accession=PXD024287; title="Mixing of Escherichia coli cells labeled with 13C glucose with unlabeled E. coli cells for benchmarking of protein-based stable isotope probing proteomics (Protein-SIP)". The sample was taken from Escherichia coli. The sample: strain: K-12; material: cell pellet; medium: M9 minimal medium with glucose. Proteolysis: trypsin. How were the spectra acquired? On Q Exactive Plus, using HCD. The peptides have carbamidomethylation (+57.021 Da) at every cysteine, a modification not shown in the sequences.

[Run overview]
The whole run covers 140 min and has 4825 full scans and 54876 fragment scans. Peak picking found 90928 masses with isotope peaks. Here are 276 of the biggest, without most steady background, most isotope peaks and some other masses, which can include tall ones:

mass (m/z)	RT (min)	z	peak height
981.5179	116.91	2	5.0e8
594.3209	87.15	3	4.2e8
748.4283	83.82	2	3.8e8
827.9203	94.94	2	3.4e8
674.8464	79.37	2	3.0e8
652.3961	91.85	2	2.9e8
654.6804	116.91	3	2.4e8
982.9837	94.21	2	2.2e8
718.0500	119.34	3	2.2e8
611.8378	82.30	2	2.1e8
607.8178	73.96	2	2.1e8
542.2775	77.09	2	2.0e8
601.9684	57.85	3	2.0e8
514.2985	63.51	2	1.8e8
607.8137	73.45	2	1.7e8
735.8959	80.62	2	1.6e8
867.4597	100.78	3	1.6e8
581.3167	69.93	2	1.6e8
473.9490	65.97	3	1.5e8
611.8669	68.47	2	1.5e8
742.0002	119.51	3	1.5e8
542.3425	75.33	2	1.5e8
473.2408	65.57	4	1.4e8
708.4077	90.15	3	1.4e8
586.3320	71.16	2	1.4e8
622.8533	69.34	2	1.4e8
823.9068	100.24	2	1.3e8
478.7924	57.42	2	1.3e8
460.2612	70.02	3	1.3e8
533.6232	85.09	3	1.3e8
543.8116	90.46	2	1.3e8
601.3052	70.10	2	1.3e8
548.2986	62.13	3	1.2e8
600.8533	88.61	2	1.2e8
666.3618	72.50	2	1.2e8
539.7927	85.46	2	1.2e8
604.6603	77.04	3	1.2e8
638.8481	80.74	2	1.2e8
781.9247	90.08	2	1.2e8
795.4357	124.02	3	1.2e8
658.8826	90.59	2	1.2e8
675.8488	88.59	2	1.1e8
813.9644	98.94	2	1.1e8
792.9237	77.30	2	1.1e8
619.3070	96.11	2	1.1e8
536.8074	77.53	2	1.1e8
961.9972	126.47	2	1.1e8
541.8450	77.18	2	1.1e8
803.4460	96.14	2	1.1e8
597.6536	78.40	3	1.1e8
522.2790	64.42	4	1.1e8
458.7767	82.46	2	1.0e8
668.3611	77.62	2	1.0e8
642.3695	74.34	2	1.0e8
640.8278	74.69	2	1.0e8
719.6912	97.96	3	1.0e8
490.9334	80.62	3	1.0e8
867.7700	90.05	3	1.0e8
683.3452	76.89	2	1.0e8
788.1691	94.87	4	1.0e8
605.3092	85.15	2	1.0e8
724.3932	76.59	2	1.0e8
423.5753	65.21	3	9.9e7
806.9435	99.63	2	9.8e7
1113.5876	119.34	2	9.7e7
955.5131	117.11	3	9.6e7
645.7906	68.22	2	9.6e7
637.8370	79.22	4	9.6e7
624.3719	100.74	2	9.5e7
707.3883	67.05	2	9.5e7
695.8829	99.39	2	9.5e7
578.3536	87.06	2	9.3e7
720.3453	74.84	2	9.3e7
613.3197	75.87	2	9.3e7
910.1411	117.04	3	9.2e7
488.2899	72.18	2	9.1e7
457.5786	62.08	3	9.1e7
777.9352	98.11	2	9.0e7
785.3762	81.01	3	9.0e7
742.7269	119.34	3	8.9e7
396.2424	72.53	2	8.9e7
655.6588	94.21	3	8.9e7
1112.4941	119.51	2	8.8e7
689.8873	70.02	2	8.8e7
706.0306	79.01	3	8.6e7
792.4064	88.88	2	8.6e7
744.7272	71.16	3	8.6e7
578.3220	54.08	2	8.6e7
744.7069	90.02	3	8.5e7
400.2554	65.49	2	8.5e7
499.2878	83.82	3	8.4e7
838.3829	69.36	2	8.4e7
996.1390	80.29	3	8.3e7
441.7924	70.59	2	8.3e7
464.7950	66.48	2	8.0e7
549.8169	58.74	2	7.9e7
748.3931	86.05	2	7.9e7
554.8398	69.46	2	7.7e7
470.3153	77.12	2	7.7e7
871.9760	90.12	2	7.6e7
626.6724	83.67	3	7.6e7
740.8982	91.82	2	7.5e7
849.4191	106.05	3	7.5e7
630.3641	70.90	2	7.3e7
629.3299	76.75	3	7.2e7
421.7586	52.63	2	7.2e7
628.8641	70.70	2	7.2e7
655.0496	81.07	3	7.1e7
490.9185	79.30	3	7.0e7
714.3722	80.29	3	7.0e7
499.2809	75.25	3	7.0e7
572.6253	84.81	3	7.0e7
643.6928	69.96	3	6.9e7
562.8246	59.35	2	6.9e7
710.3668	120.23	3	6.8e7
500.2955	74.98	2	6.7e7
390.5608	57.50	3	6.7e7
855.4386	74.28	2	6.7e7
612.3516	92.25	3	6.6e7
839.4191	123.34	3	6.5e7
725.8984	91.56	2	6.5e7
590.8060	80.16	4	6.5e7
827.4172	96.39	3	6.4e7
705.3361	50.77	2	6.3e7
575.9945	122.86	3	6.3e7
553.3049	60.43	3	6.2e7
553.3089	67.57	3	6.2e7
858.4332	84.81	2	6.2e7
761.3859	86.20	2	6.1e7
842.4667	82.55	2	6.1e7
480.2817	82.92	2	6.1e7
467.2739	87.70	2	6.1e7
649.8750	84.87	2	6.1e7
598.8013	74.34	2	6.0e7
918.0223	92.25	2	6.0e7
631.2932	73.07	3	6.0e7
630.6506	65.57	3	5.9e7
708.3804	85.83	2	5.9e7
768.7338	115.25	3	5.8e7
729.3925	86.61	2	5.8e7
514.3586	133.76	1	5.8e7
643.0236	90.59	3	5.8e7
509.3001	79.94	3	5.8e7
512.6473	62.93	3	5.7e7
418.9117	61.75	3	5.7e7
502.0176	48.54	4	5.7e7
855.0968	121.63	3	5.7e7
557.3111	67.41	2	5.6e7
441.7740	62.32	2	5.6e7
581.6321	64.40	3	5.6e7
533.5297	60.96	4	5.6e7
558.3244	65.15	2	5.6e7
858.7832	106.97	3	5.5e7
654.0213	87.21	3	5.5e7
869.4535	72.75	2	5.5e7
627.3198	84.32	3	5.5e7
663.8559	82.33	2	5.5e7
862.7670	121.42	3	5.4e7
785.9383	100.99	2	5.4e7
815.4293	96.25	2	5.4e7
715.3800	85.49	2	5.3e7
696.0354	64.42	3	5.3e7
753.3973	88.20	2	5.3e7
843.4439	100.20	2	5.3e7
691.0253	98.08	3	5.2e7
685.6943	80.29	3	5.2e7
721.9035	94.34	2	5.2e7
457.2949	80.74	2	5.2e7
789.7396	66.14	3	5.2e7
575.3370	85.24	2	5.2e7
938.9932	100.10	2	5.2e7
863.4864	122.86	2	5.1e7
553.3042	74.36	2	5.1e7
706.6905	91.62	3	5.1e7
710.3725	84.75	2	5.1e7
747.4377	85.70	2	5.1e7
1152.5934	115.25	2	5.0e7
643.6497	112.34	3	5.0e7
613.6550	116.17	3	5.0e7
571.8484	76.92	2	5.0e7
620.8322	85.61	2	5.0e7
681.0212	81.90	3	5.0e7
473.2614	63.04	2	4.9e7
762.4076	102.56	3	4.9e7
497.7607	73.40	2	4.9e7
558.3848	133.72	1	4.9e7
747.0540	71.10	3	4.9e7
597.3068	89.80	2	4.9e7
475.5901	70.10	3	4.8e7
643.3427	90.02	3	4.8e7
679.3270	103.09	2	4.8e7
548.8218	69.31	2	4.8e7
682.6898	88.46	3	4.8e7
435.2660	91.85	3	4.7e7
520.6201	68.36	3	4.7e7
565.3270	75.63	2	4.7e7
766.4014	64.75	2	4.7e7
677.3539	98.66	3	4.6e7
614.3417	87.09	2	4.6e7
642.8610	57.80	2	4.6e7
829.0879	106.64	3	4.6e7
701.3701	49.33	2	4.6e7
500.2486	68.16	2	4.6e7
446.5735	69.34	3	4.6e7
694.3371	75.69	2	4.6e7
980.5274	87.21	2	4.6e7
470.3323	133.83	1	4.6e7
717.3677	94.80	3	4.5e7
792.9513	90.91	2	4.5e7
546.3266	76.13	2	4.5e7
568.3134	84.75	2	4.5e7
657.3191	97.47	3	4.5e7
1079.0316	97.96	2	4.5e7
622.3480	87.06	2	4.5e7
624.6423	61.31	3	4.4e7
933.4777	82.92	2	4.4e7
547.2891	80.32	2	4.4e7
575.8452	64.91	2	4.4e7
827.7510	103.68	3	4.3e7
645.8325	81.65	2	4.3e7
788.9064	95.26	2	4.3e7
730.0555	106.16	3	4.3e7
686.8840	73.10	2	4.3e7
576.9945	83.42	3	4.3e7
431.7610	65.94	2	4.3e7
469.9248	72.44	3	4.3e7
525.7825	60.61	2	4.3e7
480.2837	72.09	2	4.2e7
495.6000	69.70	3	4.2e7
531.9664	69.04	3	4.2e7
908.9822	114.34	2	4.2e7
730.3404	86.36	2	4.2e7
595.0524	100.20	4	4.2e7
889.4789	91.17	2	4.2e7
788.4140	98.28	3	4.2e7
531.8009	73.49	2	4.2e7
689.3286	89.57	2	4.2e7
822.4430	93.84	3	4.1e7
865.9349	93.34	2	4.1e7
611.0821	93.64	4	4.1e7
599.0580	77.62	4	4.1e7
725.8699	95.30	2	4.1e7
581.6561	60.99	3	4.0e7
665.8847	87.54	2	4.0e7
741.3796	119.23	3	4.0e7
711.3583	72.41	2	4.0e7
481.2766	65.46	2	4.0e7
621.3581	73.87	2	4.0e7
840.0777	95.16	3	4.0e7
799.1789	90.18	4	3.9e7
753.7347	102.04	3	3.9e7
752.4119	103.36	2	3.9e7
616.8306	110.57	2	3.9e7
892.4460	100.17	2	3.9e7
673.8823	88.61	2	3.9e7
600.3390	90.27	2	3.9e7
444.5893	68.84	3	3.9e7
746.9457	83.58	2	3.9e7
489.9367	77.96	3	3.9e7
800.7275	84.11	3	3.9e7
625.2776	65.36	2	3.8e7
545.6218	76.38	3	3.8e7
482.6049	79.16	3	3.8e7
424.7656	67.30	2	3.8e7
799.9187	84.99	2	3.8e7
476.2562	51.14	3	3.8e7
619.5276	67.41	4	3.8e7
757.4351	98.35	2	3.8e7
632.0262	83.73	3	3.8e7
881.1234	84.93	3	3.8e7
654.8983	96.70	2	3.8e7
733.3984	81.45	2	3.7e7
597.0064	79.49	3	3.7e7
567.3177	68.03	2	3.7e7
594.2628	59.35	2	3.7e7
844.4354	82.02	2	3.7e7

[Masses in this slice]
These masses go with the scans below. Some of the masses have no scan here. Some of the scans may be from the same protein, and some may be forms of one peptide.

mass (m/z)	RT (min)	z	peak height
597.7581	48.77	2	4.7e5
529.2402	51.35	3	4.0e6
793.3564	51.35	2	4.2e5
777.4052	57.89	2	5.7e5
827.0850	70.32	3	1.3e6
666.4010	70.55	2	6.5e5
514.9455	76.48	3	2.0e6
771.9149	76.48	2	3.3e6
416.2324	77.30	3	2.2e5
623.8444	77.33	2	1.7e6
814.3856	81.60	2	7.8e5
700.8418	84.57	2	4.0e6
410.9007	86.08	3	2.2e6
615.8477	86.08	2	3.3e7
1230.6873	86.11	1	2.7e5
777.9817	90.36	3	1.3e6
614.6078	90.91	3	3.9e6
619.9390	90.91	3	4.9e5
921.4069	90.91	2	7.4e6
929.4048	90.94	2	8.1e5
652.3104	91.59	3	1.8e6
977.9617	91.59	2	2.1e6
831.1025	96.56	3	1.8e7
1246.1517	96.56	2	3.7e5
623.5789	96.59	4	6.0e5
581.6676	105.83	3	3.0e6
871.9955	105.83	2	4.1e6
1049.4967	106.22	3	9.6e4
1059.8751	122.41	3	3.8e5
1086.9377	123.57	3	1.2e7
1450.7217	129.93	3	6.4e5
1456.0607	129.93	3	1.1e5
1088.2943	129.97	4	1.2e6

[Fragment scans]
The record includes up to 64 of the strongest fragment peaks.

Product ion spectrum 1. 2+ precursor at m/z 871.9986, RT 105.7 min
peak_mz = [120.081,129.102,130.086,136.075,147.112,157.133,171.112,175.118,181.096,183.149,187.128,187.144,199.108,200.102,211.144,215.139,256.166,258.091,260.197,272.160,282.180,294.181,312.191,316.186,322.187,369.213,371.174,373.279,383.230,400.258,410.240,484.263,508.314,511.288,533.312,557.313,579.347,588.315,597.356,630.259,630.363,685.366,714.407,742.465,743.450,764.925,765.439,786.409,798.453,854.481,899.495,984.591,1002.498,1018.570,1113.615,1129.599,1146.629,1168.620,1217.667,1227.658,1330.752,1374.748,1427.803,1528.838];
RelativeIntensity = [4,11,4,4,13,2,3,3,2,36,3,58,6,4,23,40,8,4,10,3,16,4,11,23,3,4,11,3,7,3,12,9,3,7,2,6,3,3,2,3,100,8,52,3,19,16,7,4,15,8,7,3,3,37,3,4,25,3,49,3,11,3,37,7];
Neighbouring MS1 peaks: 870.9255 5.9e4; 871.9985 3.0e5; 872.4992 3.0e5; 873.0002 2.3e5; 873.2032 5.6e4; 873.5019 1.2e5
Candidates, best first:
#1 TITPIAQFQIPCLIK	0.99
Protein: Bifunctional aspartokinase/homoserine dehydrogenase 1 (thrA, P00561)
Fragment ions: 120.081 [imm F], 129.102 [y1-H2O], 130.086 [y1-NH3], 147.112 [y1], 171.112 [int TP-CO], 181.096 [int TP-H2O], 183.149 [int PI-CO], 187.144 [a2], 199.108 [int TP], 200.102 [int AQ], 211.144 [int PI], 215.139 [b2], 258.091 [int PC], 260.197 [y2], 282.180 [int PIA], 294.181 [int ITP-H2O], 312.191 [int ITP], 316.186 [b3], 371.174 [int IPC], 373.279 [y3], 383.230 [int TPIA], 410.240 [int PIAQ], 508.314 [b5-H2O], 533.312 [y4], 579.347 [b6-H2O], 597.356 [b6], 630.363 [y5], 685.366 [int PIAQFQ], 714.407 [y12++], 743.450 [y6], 764.925 [y13++], 854.481 [b8-H2O], 1018.570 [y8], 1113.615 [b10], 1129.599 [y9-NH3], 1146.629 [y9], 1217.667 [y10], 1330.752 [y11], 1427.803 [y12], 1528.838 [y13]

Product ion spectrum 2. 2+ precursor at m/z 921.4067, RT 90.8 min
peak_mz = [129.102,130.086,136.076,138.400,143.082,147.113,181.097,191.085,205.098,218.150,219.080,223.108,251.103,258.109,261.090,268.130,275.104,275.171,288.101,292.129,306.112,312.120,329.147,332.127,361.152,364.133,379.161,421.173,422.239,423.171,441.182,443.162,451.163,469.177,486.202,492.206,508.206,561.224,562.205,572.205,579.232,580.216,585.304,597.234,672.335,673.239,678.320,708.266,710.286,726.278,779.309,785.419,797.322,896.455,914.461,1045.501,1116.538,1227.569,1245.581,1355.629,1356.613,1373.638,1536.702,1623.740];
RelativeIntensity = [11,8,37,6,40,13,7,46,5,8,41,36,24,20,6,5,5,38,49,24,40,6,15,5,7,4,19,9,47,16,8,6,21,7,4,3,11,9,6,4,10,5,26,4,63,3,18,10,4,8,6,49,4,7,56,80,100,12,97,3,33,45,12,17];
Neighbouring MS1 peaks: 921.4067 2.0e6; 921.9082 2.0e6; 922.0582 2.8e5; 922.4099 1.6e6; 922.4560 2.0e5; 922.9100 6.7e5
Candidates, best first:
#1 SMSYQEAMELSYFGAK	0.99
Protein: Bifunctional aspartokinase/homoserine dehydrogenase 1 (thrA, P00561)
Fragment ions: 129.102 [y1-H2O], 130.086 [y1-NH3], 136.076 [imm Y], 147.113 [y1], 191.085 [a2], 205.098 [int FG], 218.150 [y2], 219.080 [b2], 223.108 [int SY-CO], 251.103 [int SY], 258.109 [int QE], 261.090 [int ME], 275.171 [y3], 288.101 [b3-H2O], 292.129 [int YQ], 306.112 [b3], 329.147 [int QEA], 332.127 [int EAM], 361.152 [int SYQ-H2O], 379.161 [int SYQ], 421.173 [int YQE], 422.239 [y4], 441.182 [a4], 451.163 [b4-H2O], 469.177 [b4], 492.206 [int YQEA], 508.206 [int SYQE], 585.304 [y5], 597.234 [b5], 672.335 [y6], 678.320 [y12-H2O++], 708.266 [b6-H2O], 726.278 [b6], 779.309 [b7-H2O], 785.419 [y7], 896.455 [y8-H2O], 914.461 [y8], 1045.501 [y9], 1116.538 [y10], 1227.569 [y11-H2O], 1245.581 [y11], 1355.629 [y12-H2O], 1356.613 [y12-NH3], 1373.638 [y12], 1536.702 [y13], 1623.740 [y14]

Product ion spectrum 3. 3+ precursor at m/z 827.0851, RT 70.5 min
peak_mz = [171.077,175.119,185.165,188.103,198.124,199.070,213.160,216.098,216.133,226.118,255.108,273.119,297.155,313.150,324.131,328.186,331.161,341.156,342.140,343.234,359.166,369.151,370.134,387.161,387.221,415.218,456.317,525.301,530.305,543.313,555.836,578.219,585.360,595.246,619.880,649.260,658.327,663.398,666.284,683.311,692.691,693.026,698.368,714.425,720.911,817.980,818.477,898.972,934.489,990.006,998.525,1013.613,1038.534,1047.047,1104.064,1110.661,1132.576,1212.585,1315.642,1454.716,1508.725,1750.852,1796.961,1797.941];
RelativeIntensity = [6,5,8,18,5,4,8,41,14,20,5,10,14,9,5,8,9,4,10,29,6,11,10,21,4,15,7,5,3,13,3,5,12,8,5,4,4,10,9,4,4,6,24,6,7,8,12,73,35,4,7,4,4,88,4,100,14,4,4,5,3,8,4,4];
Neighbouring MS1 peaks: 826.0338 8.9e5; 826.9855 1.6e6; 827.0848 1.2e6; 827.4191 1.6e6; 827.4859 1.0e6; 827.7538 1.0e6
Candidates, best first:
#1 NTGNPQAPGTLIGASRDEDELPVK	0.90
Protein: Bifunctional aspartokinase/homoserine dehydrogenase 1 (thrA, P00561)
Fragment ions: 188.103 [a2], 198.124 [int PQ-CO], 199.070 [b2-NH3], 216.098 [b2], 226.118 [int PQ], 255.108 [b3-H2O], 273.119 [b3], 297.155 [int PQA], 343.234 [y3], 359.166 [a4], 369.151 [b4-H2O], 370.134 [b4-NH3], 387.161 [b4], 415.218 [y7++], 456.317 [y4], 585.360 [y5], 595.246 [b6-NH3], 658.327 [y12++], 666.284 [b7-NH3], 683.311 [b7], 898.972 [y17++], 934.489 [y18++], 990.006 [y19-NH3++], 998.525 [y19++], 1038.534 [y20-NH3++], 1047.047 [y20++], 1104.064 [y21++], 1132.576 [y22++], 1315.642 [y12]
Probable co-eluting peptide: VLDSKPSVLALNIQR (2+), giving 175.119 [y1], 213.160 [b2], 328.186 [b3], 530.305 [y4], 543.313 [b5], 714.425 [y6], 1013.613 [y9], 1110.661 [y10]

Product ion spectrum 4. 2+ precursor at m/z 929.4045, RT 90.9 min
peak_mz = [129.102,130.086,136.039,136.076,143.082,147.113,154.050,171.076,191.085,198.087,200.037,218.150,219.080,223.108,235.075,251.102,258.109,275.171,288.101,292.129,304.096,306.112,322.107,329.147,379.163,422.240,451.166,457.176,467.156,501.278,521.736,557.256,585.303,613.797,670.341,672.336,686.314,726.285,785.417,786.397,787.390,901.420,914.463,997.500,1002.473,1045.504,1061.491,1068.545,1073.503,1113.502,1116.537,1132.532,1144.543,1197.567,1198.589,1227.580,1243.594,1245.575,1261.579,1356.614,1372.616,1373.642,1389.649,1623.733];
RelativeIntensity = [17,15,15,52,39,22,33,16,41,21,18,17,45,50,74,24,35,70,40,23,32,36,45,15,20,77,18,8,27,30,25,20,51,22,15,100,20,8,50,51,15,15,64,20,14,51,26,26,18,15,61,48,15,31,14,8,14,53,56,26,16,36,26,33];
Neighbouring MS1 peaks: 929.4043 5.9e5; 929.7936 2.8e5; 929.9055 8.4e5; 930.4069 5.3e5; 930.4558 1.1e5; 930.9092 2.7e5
Compared with scan 2, this peptide measures about 16.00 Da heavier. Shared peaks include scan 2's y6, y7, y8, y9, y10, y11, y12 and y14. Moved by the same mass: that scan's b2 to 235.075, b3 to 322.107.
Candidates, best first:
#1 SM(ox)SYQEAMELSYFGAK	0.98
Protein: Bifunctional aspartokinase/homoserine dehydrogenase 1 (thrA, P00561)
Fragment ions: 129.102 [y1-H2O], 130.086 [y1-NH3], 136.076 [imm Y], 147.113 [y1], 171.076 [b2-CH4SO], 218.150 [y2], 223.108 [int SY-CO], 235.075 [b2], 251.102 [int SY], 258.109 [b3-CH4SO], 275.171 [y3], 292.129 [int YQ], 304.096 [b3-H2O], 322.107 [b3], 329.147 [int QEA], 379.163 [int SYQ], 422.240 [y4], 467.156 [b4-H2O], 585.303 [y5], 672.336 [y6], 785.417 [y7], 914.463 [y8], 1045.504 [y9], 1116.537 [y10], 1227.580 [y11-H2O], 1245.575 [y11], 1356.614 [y12-NH3], 1373.642 [y12], 1623.733 [y14]

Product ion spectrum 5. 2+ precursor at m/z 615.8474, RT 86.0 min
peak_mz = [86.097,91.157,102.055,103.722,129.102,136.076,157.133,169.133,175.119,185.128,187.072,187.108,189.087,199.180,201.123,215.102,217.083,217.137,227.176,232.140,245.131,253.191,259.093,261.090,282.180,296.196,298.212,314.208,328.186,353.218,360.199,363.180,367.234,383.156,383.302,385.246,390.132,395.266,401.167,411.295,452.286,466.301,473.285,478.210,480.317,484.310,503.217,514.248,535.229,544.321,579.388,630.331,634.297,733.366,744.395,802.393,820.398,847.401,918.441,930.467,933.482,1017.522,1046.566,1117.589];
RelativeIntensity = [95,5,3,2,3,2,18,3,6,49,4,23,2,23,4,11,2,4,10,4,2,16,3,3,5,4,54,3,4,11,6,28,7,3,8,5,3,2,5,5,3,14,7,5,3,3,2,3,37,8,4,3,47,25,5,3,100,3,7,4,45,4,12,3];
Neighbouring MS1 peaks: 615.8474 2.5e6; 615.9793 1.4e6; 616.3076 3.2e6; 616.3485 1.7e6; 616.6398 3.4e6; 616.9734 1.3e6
Candidates, best first:
#1 LAIISVVGDGMR	0.99
Protein: Bifunctional aspartokinase/homoserine dehydrogenase 1 (thrA, P00561)
Fragment ions: 86.097 [imm L/I], 157.133 [a2], 175.119 [y1], 185.128 [b2], 187.108 [int SV], 199.180 [int II-CO], 201.123 [int IS], 227.176 [int II], 296.196 [int IIS-H2O], 298.212 [b3], 314.208 [int IIS], 363.180 [y3], 383.302 [a4], 385.246 [int AIIS], 411.295 [b4], 478.210 [y4], 480.317 [b5-H2O], 535.229 [y5], 579.388 [b6-H2O], 634.297 [y6], 733.366 [y7], 802.393 [y8-H2O], 820.398 [y8], 933.482 [y9], 1046.566 [y10]
Probable co-eluting peptide: DTTTIIDGVGEEAAIQGR (3+), giving 217.083 [b2], 232.140 [y2], 360.199 [y3], 473.285 [y4], 544.321 [y5], 744.395 [y7], 930.467 [y9]

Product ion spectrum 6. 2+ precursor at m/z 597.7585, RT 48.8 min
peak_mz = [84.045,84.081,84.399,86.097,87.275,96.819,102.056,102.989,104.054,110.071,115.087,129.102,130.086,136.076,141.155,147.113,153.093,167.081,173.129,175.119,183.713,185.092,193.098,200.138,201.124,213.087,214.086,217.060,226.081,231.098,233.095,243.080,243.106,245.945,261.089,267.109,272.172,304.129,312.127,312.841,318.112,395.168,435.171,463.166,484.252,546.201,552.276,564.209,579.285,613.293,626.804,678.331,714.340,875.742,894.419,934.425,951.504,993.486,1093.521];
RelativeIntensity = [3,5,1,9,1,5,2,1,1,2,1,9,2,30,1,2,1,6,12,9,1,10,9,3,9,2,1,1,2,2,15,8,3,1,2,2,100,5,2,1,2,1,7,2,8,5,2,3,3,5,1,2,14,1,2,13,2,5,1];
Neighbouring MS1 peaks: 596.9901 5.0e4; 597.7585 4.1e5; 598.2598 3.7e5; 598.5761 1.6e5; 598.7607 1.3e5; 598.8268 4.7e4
Candidates, best first:
#1 EMGYTEPDPR	0.99
Protein: Bifunctional aspartokinase/homoserine dehydrogenase 1 (thrA, P00561)
Fragment ions: 84.045 [imm E-H2O], 102.056 [a1], 104.054 [imm M], 136.076 [imm Y], 175.119 [y1], 185.092 [int PD-CO], 213.087 [int PD], 231.098 [int TE], 233.095 [a2], 243.080 [b2-H2O], 261.089 [b2], 272.172 [y2], 318.112 [b3], 463.166 [b4-H2O], 484.252 [y4], 564.209 [b5-H2O], 613.293 [y5], 714.340 [y6], 934.425 [y8]

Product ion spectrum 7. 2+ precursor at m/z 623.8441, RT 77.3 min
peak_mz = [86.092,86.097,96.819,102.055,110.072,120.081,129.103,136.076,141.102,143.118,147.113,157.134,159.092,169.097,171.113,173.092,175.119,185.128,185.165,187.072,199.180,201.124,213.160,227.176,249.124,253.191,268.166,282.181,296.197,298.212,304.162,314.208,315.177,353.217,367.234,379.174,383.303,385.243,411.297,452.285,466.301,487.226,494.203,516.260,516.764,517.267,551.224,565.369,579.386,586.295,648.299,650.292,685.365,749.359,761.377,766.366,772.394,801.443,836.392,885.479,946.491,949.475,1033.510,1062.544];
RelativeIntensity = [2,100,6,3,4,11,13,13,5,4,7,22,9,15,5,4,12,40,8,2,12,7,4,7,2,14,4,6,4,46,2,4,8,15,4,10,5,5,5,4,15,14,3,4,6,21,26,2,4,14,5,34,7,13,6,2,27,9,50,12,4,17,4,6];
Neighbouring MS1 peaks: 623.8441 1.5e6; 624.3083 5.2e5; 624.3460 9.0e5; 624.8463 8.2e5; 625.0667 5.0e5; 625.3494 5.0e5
Relative to scan 5, this peptide measures about 15.99 Da heavier. The peaks in common include scan 5's b2, b3, b4 and y1. Shifted by that mass: that scan's y3 to 379.174, y4 to 494.203, y5 to 551.224, y6 to 650.292, y7 to 749.359.
Candidates, best first:
#1 LAIISVVGDGM(ox)R	0.99
Protein: Bifunctional aspartokinase/homoserine dehydrogenase 1 (thrA, P00561)
Fragment ions: 86.097 [imm L/I], 157.134 [a2], 175.119 [y1], 185.128 [b2], 199.180 [int II-CO], 201.124 [int IS], 227.176 [int II], 296.197 [int IIS-H2O], 298.212 [b3], 314.208 [int IIS], 315.177 [y3-CH4SO], 379.174 [y3], 383.303 [a4], 385.243 [int AIIS], 411.297 [b4], 487.226 [y5-CH4SO], 494.203 [y4], 551.224 [y5], 579.386 [b6-H2O], 586.295 [y6-CH4SO], 650.292 [y6], 685.365 [y7-CH4SO], 749.359 [y7], 772.394 [y8-CH4SO], 836.392 [y8], 885.479 [y9-CH4SO], 949.475 [y9]

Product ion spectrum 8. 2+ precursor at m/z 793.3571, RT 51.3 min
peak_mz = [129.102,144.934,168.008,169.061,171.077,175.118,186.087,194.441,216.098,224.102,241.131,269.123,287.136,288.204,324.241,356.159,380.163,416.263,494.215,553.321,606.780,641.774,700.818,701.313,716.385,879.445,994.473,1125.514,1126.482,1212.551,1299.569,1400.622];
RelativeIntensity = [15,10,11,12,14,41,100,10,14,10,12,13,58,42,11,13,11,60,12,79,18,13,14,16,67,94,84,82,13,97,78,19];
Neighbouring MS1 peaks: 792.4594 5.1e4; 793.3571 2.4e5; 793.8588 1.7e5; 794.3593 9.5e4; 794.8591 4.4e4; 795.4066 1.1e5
Candidates, best first:
#1 ANTSSMDYYHQLR	0.99
Protein: Bifunctional aspartokinase/homoserine dehydrogenase 1 (thrA, P00561)
Fragment ions: 169.061 [b2-NH3], 175.118 [y1], 186.087 [b2], 216.098 [int NT], 269.123 [b3-H2O], 287.136 [b3], 288.204 [y2], 356.159 [b4-H2O], 416.263 [y3], 553.321 [y4], 606.780 [y9++], 641.774 [y10-NH3++], 700.818 [y11++], 701.313 [y11++ 13C], 716.385 [y5], 879.445 [y6], 994.473 [y7], 1125.514 [y8], 1212.551 [y9], 1299.569 [y10], 1400.622 [y11]

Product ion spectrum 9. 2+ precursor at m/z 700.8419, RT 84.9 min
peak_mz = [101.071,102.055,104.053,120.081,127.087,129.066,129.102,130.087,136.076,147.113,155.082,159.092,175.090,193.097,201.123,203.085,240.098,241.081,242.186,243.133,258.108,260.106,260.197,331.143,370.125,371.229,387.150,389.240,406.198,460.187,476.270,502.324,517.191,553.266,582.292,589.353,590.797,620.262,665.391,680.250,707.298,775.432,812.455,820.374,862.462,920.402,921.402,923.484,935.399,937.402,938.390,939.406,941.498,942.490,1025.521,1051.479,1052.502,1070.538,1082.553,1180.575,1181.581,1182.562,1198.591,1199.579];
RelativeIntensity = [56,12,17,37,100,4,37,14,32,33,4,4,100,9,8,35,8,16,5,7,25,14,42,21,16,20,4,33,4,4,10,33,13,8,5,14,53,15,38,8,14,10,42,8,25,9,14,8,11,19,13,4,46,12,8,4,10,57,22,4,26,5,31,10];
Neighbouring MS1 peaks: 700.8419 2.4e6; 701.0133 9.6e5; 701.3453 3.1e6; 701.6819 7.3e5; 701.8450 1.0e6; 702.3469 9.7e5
Candidates, best first:
#1 AMQEEFYLELK	0.99
Protein: Bifunctional aspartokinase/homoserine dehydrogenase 1 (thrA, P00561)
Fragment ions: 101.071 [imm Q], 102.055 [imm E], 104.053 [imm M], 120.081 [imm F], 129.102 [y1-H2O], 130.087 [y1-NH3], 136.076 [imm Y], 147.113 [y1], 175.090 [a2], 203.085 [b2], 240.098 [int QE-H2O], 242.186 [y2-H2O], 243.133 [int LE], 258.108 [int QE], 260.106 [int MQ], 260.197 [y2], 331.143 [b3], 371.229 [y3-H2O], 387.150 [int QEE], 389.240 [y3], 406.198 [int YLE], 460.187 [b4], 502.324 [y4], 553.266 [int EFYL], 590.797 [y9-H2O++], 665.391 [y5], 812.455 [y6], 923.484 [y7-H2O], 941.498 [y7], 1070.538 [y8], 1181.581 [y9-NH3], 1198.591 [y9]
Probable co-eluting peptide: QKEQFSDGVGYSWIDTLK (3+), giving 476.270 [y4], 589.353 [y5], 775.432 [y6], 862.462 [y7], 1082.553 [y9]

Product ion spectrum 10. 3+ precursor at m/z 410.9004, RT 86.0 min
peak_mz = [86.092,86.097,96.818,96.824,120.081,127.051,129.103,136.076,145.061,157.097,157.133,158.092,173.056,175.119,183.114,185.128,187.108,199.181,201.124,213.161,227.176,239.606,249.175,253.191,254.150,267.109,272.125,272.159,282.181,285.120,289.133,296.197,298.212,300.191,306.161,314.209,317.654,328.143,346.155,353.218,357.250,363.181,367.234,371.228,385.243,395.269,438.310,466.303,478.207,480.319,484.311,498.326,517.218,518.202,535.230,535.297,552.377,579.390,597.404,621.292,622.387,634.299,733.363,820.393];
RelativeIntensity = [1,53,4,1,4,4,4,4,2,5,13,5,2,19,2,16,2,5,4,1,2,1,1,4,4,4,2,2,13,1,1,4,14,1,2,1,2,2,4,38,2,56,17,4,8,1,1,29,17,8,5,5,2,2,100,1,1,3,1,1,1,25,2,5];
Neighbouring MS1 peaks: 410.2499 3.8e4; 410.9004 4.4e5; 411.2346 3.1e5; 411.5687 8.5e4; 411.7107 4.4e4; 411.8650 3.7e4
Same neutral mass as scan 5, at another charge and at about the same time. The peaks in common include scan 5's b3, y1, y3, y4, y5, y6, y7 and y8.
Candidates, best first:
#1 LAIISVVGDGMR	0.99
Protein: Bifunctional aspartokinase/homoserine dehydrogenase 1 (thrA, P00561)
Fragment ions: 86.097 [imm L/I], 129.103 [int VG-CO], 145.061 [int GD-CO], 157.097 [int VG], 157.133 [a2], 158.092 [y1-NH3], 173.056 [int GD], 175.119 [y1], 183.114 [int IS-H2O], 185.128 [b2], 187.108 [int SV], 199.181 [int II-CO], 201.124 [int IS], 227.176 [int II], 239.606 [y4++], 272.125 [int VGD], 282.181 [int ISV-H2O], 289.133 [y2-NH3], 296.197 [int IIS-H2O], 298.212 [b3], 300.191 [int ISV], 306.161 [y2], 314.209 [int IIS], 317.654 [y6++], 346.155 [y3-NH3], 363.181 [y3], 385.243 [int AIIS], 478.207 [y4], 480.319 [b5-H2O], 498.326 [b5], 517.218 [y5-H2O], 518.202 [y5-NH3], 535.230 [y5], 579.390 [b6-H2O], 597.404 [b6], 634.299 [y6], 733.363 [y7], 820.393 [y8]

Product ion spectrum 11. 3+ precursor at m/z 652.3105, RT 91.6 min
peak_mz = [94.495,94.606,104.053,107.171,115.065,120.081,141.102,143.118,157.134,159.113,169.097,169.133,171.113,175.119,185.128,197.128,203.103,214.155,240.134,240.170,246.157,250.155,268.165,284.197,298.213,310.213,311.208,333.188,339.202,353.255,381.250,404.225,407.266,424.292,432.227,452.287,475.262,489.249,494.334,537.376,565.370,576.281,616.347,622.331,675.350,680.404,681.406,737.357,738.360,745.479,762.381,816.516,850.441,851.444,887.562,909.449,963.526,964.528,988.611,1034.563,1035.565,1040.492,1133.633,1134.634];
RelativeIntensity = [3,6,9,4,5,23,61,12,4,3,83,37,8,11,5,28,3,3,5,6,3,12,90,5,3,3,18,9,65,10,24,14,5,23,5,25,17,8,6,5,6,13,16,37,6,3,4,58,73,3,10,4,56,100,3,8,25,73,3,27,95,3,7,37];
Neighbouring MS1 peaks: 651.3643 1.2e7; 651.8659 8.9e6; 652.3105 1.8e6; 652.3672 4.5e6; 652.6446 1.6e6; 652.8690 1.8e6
Candidates, best first:
#1 GISNLNNMAMFSVSGPGMK	0.90
Protein: Bifunctional aspartokinase/homoserine dehydrogenase 1 (thrA, P00561)
Fragment ions: 104.053 [imm M], 120.081 [imm F], 143.118 [a2], 171.113 [b2], 240.134 [b3-H2O], 432.227 [y4], 489.249 [y5], 576.281 [y6], 675.350 [y7], 762.381 [y8], 909.449 [y9], 1040.492 [y10]
Probable co-eluting peptide: APVALLDFAASAR (2+), giving 169.097 [b2], 175.119 [y1], 246.157 [y2], 268.165 [b3], 333.188 [y3], 339.202 [b4], 404.225 [y4], 452.287 [b5], 475.262 [y5], 565.370 [b6], 622.331 [y6], 737.357 [y7], 850.441 [y8], 963.526 [y9], 1034.563 [y10], 1133.633 [y11]

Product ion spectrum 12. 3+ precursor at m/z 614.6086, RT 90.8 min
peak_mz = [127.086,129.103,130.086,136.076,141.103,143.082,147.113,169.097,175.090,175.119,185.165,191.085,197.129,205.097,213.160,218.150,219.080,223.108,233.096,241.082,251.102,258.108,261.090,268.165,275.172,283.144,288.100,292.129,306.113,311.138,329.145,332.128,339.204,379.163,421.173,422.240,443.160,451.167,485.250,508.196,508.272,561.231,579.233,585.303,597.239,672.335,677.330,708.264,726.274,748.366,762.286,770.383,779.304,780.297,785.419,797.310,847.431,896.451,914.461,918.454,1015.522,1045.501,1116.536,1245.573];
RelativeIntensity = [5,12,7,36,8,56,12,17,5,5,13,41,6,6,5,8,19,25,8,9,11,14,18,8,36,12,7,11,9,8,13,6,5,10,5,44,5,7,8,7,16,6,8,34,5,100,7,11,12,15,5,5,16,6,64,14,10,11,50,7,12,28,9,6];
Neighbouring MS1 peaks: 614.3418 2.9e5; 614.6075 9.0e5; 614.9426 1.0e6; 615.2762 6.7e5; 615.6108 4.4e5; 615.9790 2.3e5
The same neutral mass as scan 2, in a different charge state and at about the same time. Recurring here: that scan's y4, y5, y6, y7, y8, y9, y10 and y11.
Candidates, best first:
#1 SMSYQEAMELSYFGAK	0.99
Protein: Bifunctional aspartokinase/homoserine dehydrogenase 1 (thrA, P00561)
Fragment ions: 129.103 [y1-H2O], 130.086 [y1-NH3], 136.076 [imm Y], 147.113 [y1], 191.085 [a2], 205.097 [int FG], 218.150 [y2], 219.080 [b2], 223.108 [int SY-CO], 233.096 [int ME-CO], 251.102 [int SY], 258.108 [int QE], 261.090 [int ME], 275.172 [y3], 283.144 [int YF-CO], 288.100 [b3-H2O], 292.129 [int YQ], 306.113 [b3], 311.138 [int YF], 329.145 [int QEA], 332.128 [int EAM], 379.163 [int SYQ], 421.173 [int YQE], 422.240 [y4], 451.167 [b4-H2O], 585.303 [y5], 597.239 [b5], 672.335 [y6], 708.264 [b6-H2O], 726.274 [b6], 779.304 [b7-H2O], 785.419 [y7], 797.310 [b7], 896.451 [y8-H2O], 914.461 [y8], 1045.501 [y9], 1116.536 [y10], 1245.573 [y11]
Probable co-eluting peptide: VLPAVAMLEER (2+), giving 175.119 [y1], 213.160 [b2], 677.330 [y5], 748.366 [y6], 847.431 [y7], 1015.522 [y9]

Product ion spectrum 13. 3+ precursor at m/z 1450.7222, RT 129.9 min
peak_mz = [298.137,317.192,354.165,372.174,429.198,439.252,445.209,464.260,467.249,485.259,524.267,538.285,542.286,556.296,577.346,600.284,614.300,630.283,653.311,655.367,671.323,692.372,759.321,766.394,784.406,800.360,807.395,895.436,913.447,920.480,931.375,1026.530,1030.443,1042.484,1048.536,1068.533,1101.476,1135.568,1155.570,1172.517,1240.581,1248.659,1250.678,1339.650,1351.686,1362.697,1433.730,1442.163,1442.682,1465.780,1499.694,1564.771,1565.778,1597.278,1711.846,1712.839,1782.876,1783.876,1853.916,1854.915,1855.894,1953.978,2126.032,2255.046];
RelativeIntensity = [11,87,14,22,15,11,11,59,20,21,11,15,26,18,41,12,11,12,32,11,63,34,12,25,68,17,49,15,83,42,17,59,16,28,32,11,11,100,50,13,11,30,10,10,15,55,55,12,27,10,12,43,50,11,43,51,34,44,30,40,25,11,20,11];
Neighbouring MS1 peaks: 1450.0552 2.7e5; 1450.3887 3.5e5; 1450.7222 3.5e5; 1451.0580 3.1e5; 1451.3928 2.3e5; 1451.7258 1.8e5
Candidates, best first:
#1 ELELADIEIEPVLPAEFNAEGDVAAFMANLSQLDDLFAAR isolated at M+3	0.90
#2 ELELADIEIEPVLPAEFN(deam)AEGDVAAFMANLSQLDDLFAAR isolated at M+2	0.10
Either deamidation, or the instrument picked a heavier isotope.
Protein: Bifunctional aspartokinase/homoserine dehydrogenase 1 (thrA, P00561)
Fragment ions (first sequence): 298.137 [int PAE], 317.192 [y3], 354.165 [b3-H2O], 372.174 [b3], 429.198 [int ELAD], 439.252 [int IEPV], 445.209 [int PAEF], 464.260 [y4], 467.249 [b4-H2O], 485.259 [b4], 538.285 [b5-H2O], 556.296 [b5], 577.346 [y5], 630.283 [int PAEFNA], 653.311 [b6-H2O], 671.323 [b6], 692.372 [y6], 766.394 [b7-H2O], 784.406 [b7], 807.395 [y7], 895.436 [b8-H2O], 913.447 [b8], 920.480 [y8], 1026.530 [b9], 1048.536 [y9], 1135.568 [y10], 1155.570 [b10], 1248.659 [y11], 1351.686 [b12], 1362.697 [y12], 1433.730 [y13], 1564.771 [y14], 1565.778 [y14 13C], 1711.846 [y15], 1712.839 [y15 13C], 1782.876 [y16], 1783.876 [y16 13C], 1853.916 [y17], 1854.915 [y17 13C]

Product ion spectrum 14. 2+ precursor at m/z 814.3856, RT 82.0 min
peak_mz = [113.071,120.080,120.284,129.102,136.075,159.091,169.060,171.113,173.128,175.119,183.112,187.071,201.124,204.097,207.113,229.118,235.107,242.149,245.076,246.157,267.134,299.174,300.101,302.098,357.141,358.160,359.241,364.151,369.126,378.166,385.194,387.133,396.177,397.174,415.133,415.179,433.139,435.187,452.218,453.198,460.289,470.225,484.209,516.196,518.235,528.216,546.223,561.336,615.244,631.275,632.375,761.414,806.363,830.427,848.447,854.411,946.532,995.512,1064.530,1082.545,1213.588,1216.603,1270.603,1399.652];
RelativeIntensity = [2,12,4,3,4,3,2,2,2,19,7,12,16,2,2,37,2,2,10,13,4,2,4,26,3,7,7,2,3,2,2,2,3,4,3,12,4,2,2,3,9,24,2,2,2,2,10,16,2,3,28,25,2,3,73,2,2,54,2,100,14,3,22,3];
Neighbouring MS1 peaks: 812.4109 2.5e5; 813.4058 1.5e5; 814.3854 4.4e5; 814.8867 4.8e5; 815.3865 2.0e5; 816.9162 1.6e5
Candidates, best first:
#1 LDEGMSFSEATTLAR	0.99
Protein: Bifunctional aspartokinase/homoserine dehydrogenase 1 (thrA, P00561)
Fragment ions: 120.080 [imm F], 169.060 [int EG-H2O], 175.119 [y1], 187.071 [int EG], 201.124 [a2], 207.113 [int SF-CO], 229.118 [b2], 235.107 [int SF], 245.076 [int DE], 246.157 [y2], 302.098 [int DEG], 358.160 [b3], 359.241 [y3], 364.151 [int FSE], 397.174 [b4-H2O], 415.179 [b4], 433.139 [int DEGM], 435.187 [int FSEA], 460.289 [y4], 528.216 [b5-H2O], 546.223 [b5], 561.336 [y5], 615.244 [b6-H2O], 632.375 [y6], 761.414 [y7], 830.427 [y8-H2O], 848.447 [y8], 995.512 [y9], 1064.530 [y10-H2O], 1082.545 [y10], 1213.588 [y11], 1270.603 [y12], 1399.652 [y13]

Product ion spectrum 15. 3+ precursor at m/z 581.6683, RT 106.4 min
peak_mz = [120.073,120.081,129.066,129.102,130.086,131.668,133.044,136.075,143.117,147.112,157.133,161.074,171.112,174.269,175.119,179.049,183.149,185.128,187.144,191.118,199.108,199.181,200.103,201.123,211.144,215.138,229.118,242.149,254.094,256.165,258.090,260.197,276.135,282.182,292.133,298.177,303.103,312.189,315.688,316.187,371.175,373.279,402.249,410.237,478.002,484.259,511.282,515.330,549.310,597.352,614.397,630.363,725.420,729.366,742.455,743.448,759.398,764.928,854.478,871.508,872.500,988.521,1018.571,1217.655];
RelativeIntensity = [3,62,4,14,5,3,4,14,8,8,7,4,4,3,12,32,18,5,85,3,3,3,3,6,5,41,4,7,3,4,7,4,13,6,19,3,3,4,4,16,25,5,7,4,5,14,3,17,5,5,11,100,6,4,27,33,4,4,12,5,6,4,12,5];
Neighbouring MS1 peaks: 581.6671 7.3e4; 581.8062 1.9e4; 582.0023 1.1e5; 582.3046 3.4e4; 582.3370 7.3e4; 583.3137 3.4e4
The same neutral mass as scan 1, at another charge. The peaks in common include scan 1's y1, y2, y3, y5, y6, y8, y10 and y13++.
Candidates, best first:
#1 TITPIAQFQIPCLIK	0.99
Protein: Bifunctional aspartokinase/homoserine dehydrogenase 1 (thrA, P00561)
Fragment ions: 120.081 [imm F], 129.102 [y1-H2O], 130.086 [y1-NH3], 133.044 [imm C(cam)], 147.112 [y1], 157.133 [int IA-CO], 171.112 [int TP-CO], 183.149 [int PI-CO], 185.128 [int IA], 187.144 [y3++], 199.108 [int TP], 200.103 [int AQ], 211.144 [int PI], 215.138 [b2], 242.149 [int QI], 258.090 [int PC], 260.197 [y2], 276.135 [int QF], 282.182 [int PIA], 298.177 [b3-H2O], 312.189 [int ITP], 315.688 [y5++], 316.187 [b3], 371.175 [int IPC], 373.279 [y3], 410.237 [int PIAQ], 484.259 [int IPCL], 597.352 [b6], 630.363 [y5], 725.420 [b7], 743.448 [y6], 764.928 [y13++], 854.478 [b8-H2O], 871.508 [y7], 872.500 [b8], 1018.571 [y8], 1217.655 [y10]

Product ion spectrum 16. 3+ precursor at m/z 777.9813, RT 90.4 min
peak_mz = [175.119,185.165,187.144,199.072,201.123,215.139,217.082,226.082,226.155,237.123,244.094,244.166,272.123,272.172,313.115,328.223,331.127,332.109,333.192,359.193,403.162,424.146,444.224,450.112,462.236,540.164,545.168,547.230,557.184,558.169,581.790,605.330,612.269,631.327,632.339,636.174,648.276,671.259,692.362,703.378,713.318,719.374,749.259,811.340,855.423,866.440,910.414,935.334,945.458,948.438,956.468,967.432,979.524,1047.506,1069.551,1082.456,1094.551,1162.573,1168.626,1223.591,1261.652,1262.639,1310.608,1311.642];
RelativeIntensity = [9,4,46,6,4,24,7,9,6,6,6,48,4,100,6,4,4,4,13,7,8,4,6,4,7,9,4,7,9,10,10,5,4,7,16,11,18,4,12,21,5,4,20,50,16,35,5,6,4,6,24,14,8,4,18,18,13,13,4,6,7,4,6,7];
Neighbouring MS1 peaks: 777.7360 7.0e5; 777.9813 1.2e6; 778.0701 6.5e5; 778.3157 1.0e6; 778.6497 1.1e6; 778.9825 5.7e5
Candidates, best first:
#1 ADCCEIWTDVDGVYTCDPR	0.99
Protein: Bifunctional aspartokinase/homoserine dehydrogenase 1 (thrA, P00561)
Fragment ions: 175.119 [y1], 272.123 [int VDG], 272.172 [y2], 403.162 [int CEI], 450.112 [int CCE], 547.230 [y4], 636.174 [b5], 648.276 [y5], 749.259 [b6], 811.340 [y6], 910.414 [y7], 935.334 [b7], 967.432 [y8], 1082.456 [y9]

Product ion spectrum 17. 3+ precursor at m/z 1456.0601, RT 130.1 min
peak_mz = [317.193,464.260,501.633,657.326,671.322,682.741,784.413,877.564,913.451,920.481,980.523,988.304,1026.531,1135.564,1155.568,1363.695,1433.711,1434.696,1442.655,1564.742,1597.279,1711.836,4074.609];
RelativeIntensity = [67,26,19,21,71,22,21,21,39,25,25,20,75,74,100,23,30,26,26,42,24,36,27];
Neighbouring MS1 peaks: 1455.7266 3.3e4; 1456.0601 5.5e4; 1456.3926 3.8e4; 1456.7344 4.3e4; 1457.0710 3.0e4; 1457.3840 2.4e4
Candidates, best first:
#1 ELELADIEIEPVLPAEFNAEGDVAAFM(ox)ANLSQLDDLFAAR isolated at M+3	0.40
#2 ELELADIEIEPVLPAEFNAEGDVAAFM(ox)AN(deam)LSQLDDLFAAR isolated at M+2	0.40
#3 other	0.20
Either deamidation, or the instrument picked a heavier isotope.
Protein: Bifunctional aspartokinase/homoserine dehydrogenase 1 (thrA, P00561)
Fragment ions (first sequence): 317.193 [y3], 464.260 [y4], 671.322 [b6], 784.413 [b7], 913.451 [b8], 920.481 [y8], 1026.531 [b9], 1135.564 [y10], 1155.568 [b10], 1433.711 [y13]

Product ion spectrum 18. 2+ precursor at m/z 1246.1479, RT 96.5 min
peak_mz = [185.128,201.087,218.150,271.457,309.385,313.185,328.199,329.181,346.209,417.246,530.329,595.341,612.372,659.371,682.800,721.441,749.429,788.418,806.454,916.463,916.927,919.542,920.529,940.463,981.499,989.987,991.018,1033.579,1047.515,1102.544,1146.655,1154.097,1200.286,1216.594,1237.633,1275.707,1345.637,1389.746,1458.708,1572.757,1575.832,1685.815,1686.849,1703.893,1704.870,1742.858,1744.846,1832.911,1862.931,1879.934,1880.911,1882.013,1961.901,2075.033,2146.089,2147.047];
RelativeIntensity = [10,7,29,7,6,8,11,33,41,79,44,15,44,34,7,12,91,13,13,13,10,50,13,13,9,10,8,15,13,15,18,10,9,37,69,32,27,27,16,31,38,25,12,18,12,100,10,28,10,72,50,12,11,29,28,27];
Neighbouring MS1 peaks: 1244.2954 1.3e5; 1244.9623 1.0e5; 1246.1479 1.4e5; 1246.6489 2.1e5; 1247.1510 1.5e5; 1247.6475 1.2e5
Candidates, best first:
#1 ALLTNVHGLNLENWQEELAQAK	0.99
Protein: Bifunctional aspartokinase/homoserine dehydrogenase 1 (thrA, P00561)
Fragment ions: 185.128 [b2], 218.150 [y2], 313.185 [int LAQ], 328.199 [y3-H2O], 329.181 [y3-NH3], 346.209 [y3], 417.246 [y4], 530.329 [y5], 595.341 [b6-NH3], 612.372 [b6], 659.371 [y6], 749.429 [b7], 788.418 [y7], 806.454 [b8], 916.463 [y8], 919.542 [b9], 940.463 [y16++], 981.499 [b17++], 989.987 [y17++], 1033.579 [b10], 1102.544 [y9], 1146.655 [b11], 1154.097 [y20++], 1216.594 [y10], 1237.633 [precursor-NH3++], 1275.707 [b12], 1345.637 [y11], 1389.746 [b13], 1458.708 [y12], 1572.757 [y13], 1575.832 [b14], 1686.849 [b15-NH3], 1703.893 [b15], 1742.858 [y15], 1832.911 [b16], 1862.931 [y16-NH3], 1879.934 [y16], 2075.033 [b18], 2146.089 [b19]

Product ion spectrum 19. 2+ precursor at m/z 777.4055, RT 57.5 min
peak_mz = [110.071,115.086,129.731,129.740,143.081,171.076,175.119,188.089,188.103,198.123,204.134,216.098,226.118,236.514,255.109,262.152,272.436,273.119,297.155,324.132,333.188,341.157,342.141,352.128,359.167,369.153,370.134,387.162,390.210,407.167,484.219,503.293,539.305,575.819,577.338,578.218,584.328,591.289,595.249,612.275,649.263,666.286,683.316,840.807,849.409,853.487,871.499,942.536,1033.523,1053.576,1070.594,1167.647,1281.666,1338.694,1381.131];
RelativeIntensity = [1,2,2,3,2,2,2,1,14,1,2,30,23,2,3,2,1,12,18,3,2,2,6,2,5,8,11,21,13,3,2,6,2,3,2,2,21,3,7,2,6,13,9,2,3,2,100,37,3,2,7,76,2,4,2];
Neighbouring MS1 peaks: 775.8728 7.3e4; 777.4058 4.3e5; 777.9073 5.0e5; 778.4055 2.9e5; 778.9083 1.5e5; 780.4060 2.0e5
Against scan 3, this peptide measures about 925.44 Da lighter. Shared peaks include scan 3's b2, b3, b4 and b7. Shifted by that mass, divided by the ion's charge: scan 3's y12 to 390.210 (y4 here), y20++ to 584.328 (y12++ here).
Candidates, best first:
#1 NTGNPQAPGTLIGASR	0.99
Protein: Bifunctional aspartokinase/homoserine dehydrogenase 1 (thrA, P00561)
Fragment ions: 175.119 [y1], 188.103 [a2], 198.123 [int PQ-CO], 216.098 [b2], 226.118 [int PQ], 255.109 [b3-H2O], 262.152 [y2], 273.119 [b3], 297.155 [int PQA], 333.188 [y3], 359.167 [a4], 369.153 [b4-H2O], 370.134 [b4-NH3], 387.162 [b4], 390.210 [y4], 484.219 [b5], 503.293 [y5], 575.819 [y12-NH3++], 584.328 [y12++], 595.249 [b6-NH3], 612.275 [b6], 666.286 [b7-NH3], 683.316 [b7], 853.487 [y9-H2O], 871.499 [y9], 942.536 [y10], 1053.576 [y11-NH3], 1070.594 [y11], 1167.647 [y12]

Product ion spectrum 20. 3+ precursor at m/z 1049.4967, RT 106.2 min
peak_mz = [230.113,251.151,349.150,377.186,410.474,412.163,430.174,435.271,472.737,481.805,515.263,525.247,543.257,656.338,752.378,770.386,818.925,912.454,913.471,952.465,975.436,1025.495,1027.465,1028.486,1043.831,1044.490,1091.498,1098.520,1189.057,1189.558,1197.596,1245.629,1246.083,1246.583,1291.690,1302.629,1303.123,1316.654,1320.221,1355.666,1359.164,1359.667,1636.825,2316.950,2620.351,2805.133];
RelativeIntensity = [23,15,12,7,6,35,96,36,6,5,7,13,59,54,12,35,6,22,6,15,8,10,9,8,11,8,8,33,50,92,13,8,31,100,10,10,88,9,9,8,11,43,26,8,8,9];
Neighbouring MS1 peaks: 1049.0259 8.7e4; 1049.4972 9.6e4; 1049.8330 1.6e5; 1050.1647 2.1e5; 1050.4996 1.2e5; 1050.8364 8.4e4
Candidates, best first:
#1 EYHLLNPVIVDCTSSQAVADQYADFLR and a sodium ion in place of a proton (+21.982 Da), position not fixed by the fragments	0.40
#2 other	0.60
Protein: Bifunctional aspartokinase/homoserine dehydrogenase 1 (thrA, P00561), if the peptide is right
Fragment ions: 251.151 [int HL], 377.186 [b6-NH3++], 412.163 [b3-H2O], 430.174 [b3], 435.271 [y3], 515.263 [a4], 525.247 [b4-H2O], 543.257 [b4], 656.338 [b5], 752.378 [b6-H2O], 770.386 [b6], 912.454 [y7], 1043.831 [precursor-NH3+++], 1098.520 [y9], 1189.057 [y21++], 1189.558 [y21++ 13C], 1197.596 [y10], 1246.083 [y22++], 1302.629 [y23++], 1359.164 [y24++]

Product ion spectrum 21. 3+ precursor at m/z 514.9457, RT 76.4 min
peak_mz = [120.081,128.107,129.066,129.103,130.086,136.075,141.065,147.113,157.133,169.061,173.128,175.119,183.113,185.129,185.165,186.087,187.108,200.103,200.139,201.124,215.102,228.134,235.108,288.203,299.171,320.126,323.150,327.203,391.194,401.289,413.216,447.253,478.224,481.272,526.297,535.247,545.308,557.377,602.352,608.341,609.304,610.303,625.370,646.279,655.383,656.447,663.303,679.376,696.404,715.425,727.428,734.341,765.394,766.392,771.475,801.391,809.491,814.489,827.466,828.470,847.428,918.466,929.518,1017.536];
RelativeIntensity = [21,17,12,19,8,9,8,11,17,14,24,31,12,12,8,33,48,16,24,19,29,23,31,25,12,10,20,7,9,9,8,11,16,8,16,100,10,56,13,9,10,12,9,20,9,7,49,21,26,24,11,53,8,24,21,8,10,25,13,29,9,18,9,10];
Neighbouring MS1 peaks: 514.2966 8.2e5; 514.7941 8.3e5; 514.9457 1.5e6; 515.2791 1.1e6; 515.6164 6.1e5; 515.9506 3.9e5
Candidates, best first:
#1 ANINIVAIAQGSSER	0.99
Protein: Bifunctional aspartokinase/homoserine dehydrogenase 1 (thrA, P00561)
Fragment ions: 157.133 [int AI-CO], 169.061 [b2-NH3], 175.119 [y1], 185.129 [int AI], 186.087 [b2], 200.103 [int AQ], 200.139 [int NI-CO], 228.134 [int NI], 299.171 [b3], 323.150 [y6-H2O++], 327.203 [int NIV], 391.194 [y3], 413.216 [b4], 478.224 [y4], 526.297 [b5], 535.247 [y5], 608.341 [b6-NH3], 625.370 [b6], 646.279 [y6-NH3], 663.303 [y6], 679.376 [y13++], 696.404 [b7], 734.341 [y7], 809.491 [b8], 847.428 [y8], 918.466 [y9], 1017.536 [y10]

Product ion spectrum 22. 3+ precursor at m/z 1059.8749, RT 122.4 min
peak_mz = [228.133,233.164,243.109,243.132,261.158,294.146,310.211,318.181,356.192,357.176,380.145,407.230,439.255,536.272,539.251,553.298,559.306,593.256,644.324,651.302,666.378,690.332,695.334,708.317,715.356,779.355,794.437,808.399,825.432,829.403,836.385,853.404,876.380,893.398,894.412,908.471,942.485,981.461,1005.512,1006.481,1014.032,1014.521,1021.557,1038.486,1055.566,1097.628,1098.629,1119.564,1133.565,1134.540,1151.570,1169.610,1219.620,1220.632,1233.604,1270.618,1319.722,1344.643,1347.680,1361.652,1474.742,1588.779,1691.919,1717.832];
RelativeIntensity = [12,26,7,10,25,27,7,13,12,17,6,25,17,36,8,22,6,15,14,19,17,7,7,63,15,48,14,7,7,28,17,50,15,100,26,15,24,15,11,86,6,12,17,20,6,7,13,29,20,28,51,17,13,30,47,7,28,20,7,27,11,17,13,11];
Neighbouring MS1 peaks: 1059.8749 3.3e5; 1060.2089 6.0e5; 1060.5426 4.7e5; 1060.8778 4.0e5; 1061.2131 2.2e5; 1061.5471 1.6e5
Candidates, best first:
#1 FLYDTNVGAGLPVIENLQNLLNAGDELM(ox)K	0.99
Protein: Bifunctional aspartokinase/homoserine dehydrogenase 1 (thrA, P00561)
Fragment ions: 228.133 [int NL], 233.164 [a2], 243.109 [int QN], 243.132 [int IE], 261.158 [b2], 294.146 [y2], 310.211 [int LPV], 356.192 [int NLQ], 357.176 [int IEN], 380.145 [int YDT], 407.230 [y3], 439.255 [int PVIE], 536.272 [y4], 539.251 [b4], 553.298 [int PVIEN], 644.324 [y6-CH4SO], 651.302 [y5], 666.378 [int PVIENL], 708.317 [y6], 715.356 [y7-CH4SO], 779.355 [y7], 829.403 [y8-CH4SO], 836.385 [b7-NH3], 853.404 [b7], 876.380 [y8-NH3], 893.398 [y8], 942.485 [y9-CH4SO], 981.461 [b9], 1005.512 [y18-NH3++], 1006.481 [y9], 1014.032 [y18++], 1038.486 [b10], 1055.566 [y10-CH4SO], 1119.564 [y10], 1133.565 [b11-H2O], 1134.540 [b11-NH3], 1151.570 [b11], 1169.610 [y11-CH4SO], 1233.604 [y11], 1344.643 [y12-NH3], 1347.680 [b13], 1361.652 [y12], 1474.742 [y13], 1588.779 [y14], 1717.832 [y15]

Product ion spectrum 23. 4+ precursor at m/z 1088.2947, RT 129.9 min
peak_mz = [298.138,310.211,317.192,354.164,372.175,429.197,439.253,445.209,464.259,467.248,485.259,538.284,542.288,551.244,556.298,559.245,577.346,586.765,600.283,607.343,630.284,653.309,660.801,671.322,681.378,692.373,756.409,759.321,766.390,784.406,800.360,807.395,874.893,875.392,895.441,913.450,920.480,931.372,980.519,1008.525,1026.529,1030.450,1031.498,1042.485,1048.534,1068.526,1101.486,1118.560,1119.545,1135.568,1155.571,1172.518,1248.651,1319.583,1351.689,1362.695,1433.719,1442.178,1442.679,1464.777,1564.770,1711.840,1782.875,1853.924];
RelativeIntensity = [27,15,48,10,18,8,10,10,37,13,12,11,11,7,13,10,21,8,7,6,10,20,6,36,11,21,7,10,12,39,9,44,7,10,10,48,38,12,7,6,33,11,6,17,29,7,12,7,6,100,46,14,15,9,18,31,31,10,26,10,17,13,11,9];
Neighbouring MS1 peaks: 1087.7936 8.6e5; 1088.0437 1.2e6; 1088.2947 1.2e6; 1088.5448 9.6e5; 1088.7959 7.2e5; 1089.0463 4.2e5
Candidates, best first:
#1 ELELADIEIEPVLPAEFNAEGDVAAFMANLSQLDDLFAAR isolated at M+3	0.98
Protein: Bifunctional aspartokinase/homoserine dehydrogenase 1 (thrA, P00561)
Fragment ions: 298.138 [int PAE], 310.211 [int PVL], 317.192 [y3], 354.164 [b3-H2O], 372.175 [b3], 429.197 [int ELAD], 439.253 [int IEPV], 445.209 [int PAEF], 464.259 [y4], 467.248 [b4-H2O], 485.259 [b4], 538.284 [b5-H2O], 556.298 [b5], 559.245 [int PAEFN], 577.346 [y5], 607.343 [int PVLPAE], 630.284 [int PAEFNA], 653.309 [b6-H2O], 671.322 [b6], 692.373 [y6], 756.409 [a7], 766.390 [b7-H2O], 784.406 [b7], 807.395 [y7], 895.441 [b8-H2O], 913.450 [b8], 920.480 [y8], 1008.525 [b9-H2O], 1026.529 [b9], 1048.534 [y9], 1135.568 [y10], 1155.571 [b10], 1248.651 [y11], 1351.689 [b12], 1362.695 [y12], 1433.719 [y13], 1442.178 [y27++], 1442.679 [y27++ 13C], 1464.777 [b13], 1564.770 [y14], 1711.840 [y15], 1782.875 [y16], 1853.924 [y17]

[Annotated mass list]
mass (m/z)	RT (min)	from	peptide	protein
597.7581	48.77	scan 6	EMGYTEPDPR	thrA
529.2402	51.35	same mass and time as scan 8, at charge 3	ANTSSMDYYHQLR	thrA
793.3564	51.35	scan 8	ANTSSMDYYHQLR	thrA
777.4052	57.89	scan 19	NTGNPQAPGTLIGASR	thrA
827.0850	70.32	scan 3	NTGNPQAPGTLIGASRDEDELPVK	thrA
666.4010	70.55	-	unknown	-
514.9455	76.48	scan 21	ANINIVAIAQGSSER	thrA
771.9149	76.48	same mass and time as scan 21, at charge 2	ANINIVAIAQGSSER	thrA
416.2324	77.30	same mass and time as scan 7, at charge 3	LAIISVVGDGM(ox)R	thrA
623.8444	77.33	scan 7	LAIISVVGDGM(ox)R	thrA
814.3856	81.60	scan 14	LDEGMSFSEATTLAR	thrA
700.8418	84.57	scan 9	AMQEEFYLELK	thrA
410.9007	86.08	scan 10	LAIISVVGDGMR	thrA
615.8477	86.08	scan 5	LAIISVVGDGMR	thrA
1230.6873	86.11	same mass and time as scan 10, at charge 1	LAIISVVGDGMR	thrA
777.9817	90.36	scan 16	ADCCEIWTDVDGVYTCDPR	thrA
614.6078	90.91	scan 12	SMSYQEAMELSYFGAK	thrA
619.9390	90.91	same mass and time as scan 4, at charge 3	SM(ox)SYQEAMELSYFGAK	thrA
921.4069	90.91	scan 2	SMSYQEAMELSYFGAK	thrA
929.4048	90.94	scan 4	SM(ox)SYQEAMELSYFGAK	thrA
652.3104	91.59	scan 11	GISNLNNMAMFSVSGPGMK	thrA
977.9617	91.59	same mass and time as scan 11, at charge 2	GISNLNNMAMFSVSGPGMK	thrA
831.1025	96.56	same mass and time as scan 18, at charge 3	ALLTNVHGLNLENWQEELAQAK	thrA
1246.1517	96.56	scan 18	ALLTNVHGLNLENWQEELAQAK	thrA
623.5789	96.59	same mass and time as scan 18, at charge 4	ALLTNVHGLNLENWQEELAQAK	thrA
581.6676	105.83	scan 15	TITPIAQFQIPCLIK	thrA
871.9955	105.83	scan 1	TITPIAQFQIPCLIK	thrA
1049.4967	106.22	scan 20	EYHLLNPVIVDCTSSQAVADQYADFLR with a sodium ion in place of a proton (+21.982 Da); the site is not settled (only a guess)	thrA, if the peptide is right
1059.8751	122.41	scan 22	FLYDTNVGAGLPVIENLQNLLNAGDELM(ox)K	thrA
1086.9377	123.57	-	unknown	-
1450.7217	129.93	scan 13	ELELADIEIEPVLPAEFNAEGDVAAFMANLSQLDDLFAAR isolated at M+3	thrA
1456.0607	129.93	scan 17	ELELADIEIEPVLPAEFNAEGDVAAFM(ox)ANLSQLDDLFAAR isolated at M+3 (uncertain)	thrA
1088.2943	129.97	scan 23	ELELADIEIEPVLPAEFNAEGDVAAFMANLSQLDDLFAAR isolated at M+3	thrA

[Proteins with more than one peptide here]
- Scans 1, 2, 3, 4, 5, 6, 7, 8, 9, 10, 11, 12, 13, 14, 15, 16, 17, 18, 19, 21, 22 and 23: 15 peptides of Bifunctional aspartokinase/homoserine dehydrogenase 1 (thrA, P00561). These scans cover residues 220-238, 248-263, 269-326, 373-383, 396-407, 423-437, 508-529, 581-593, 603-631, 647-671 and 693-732 of its 820 residues. Scan 20 may belong here too.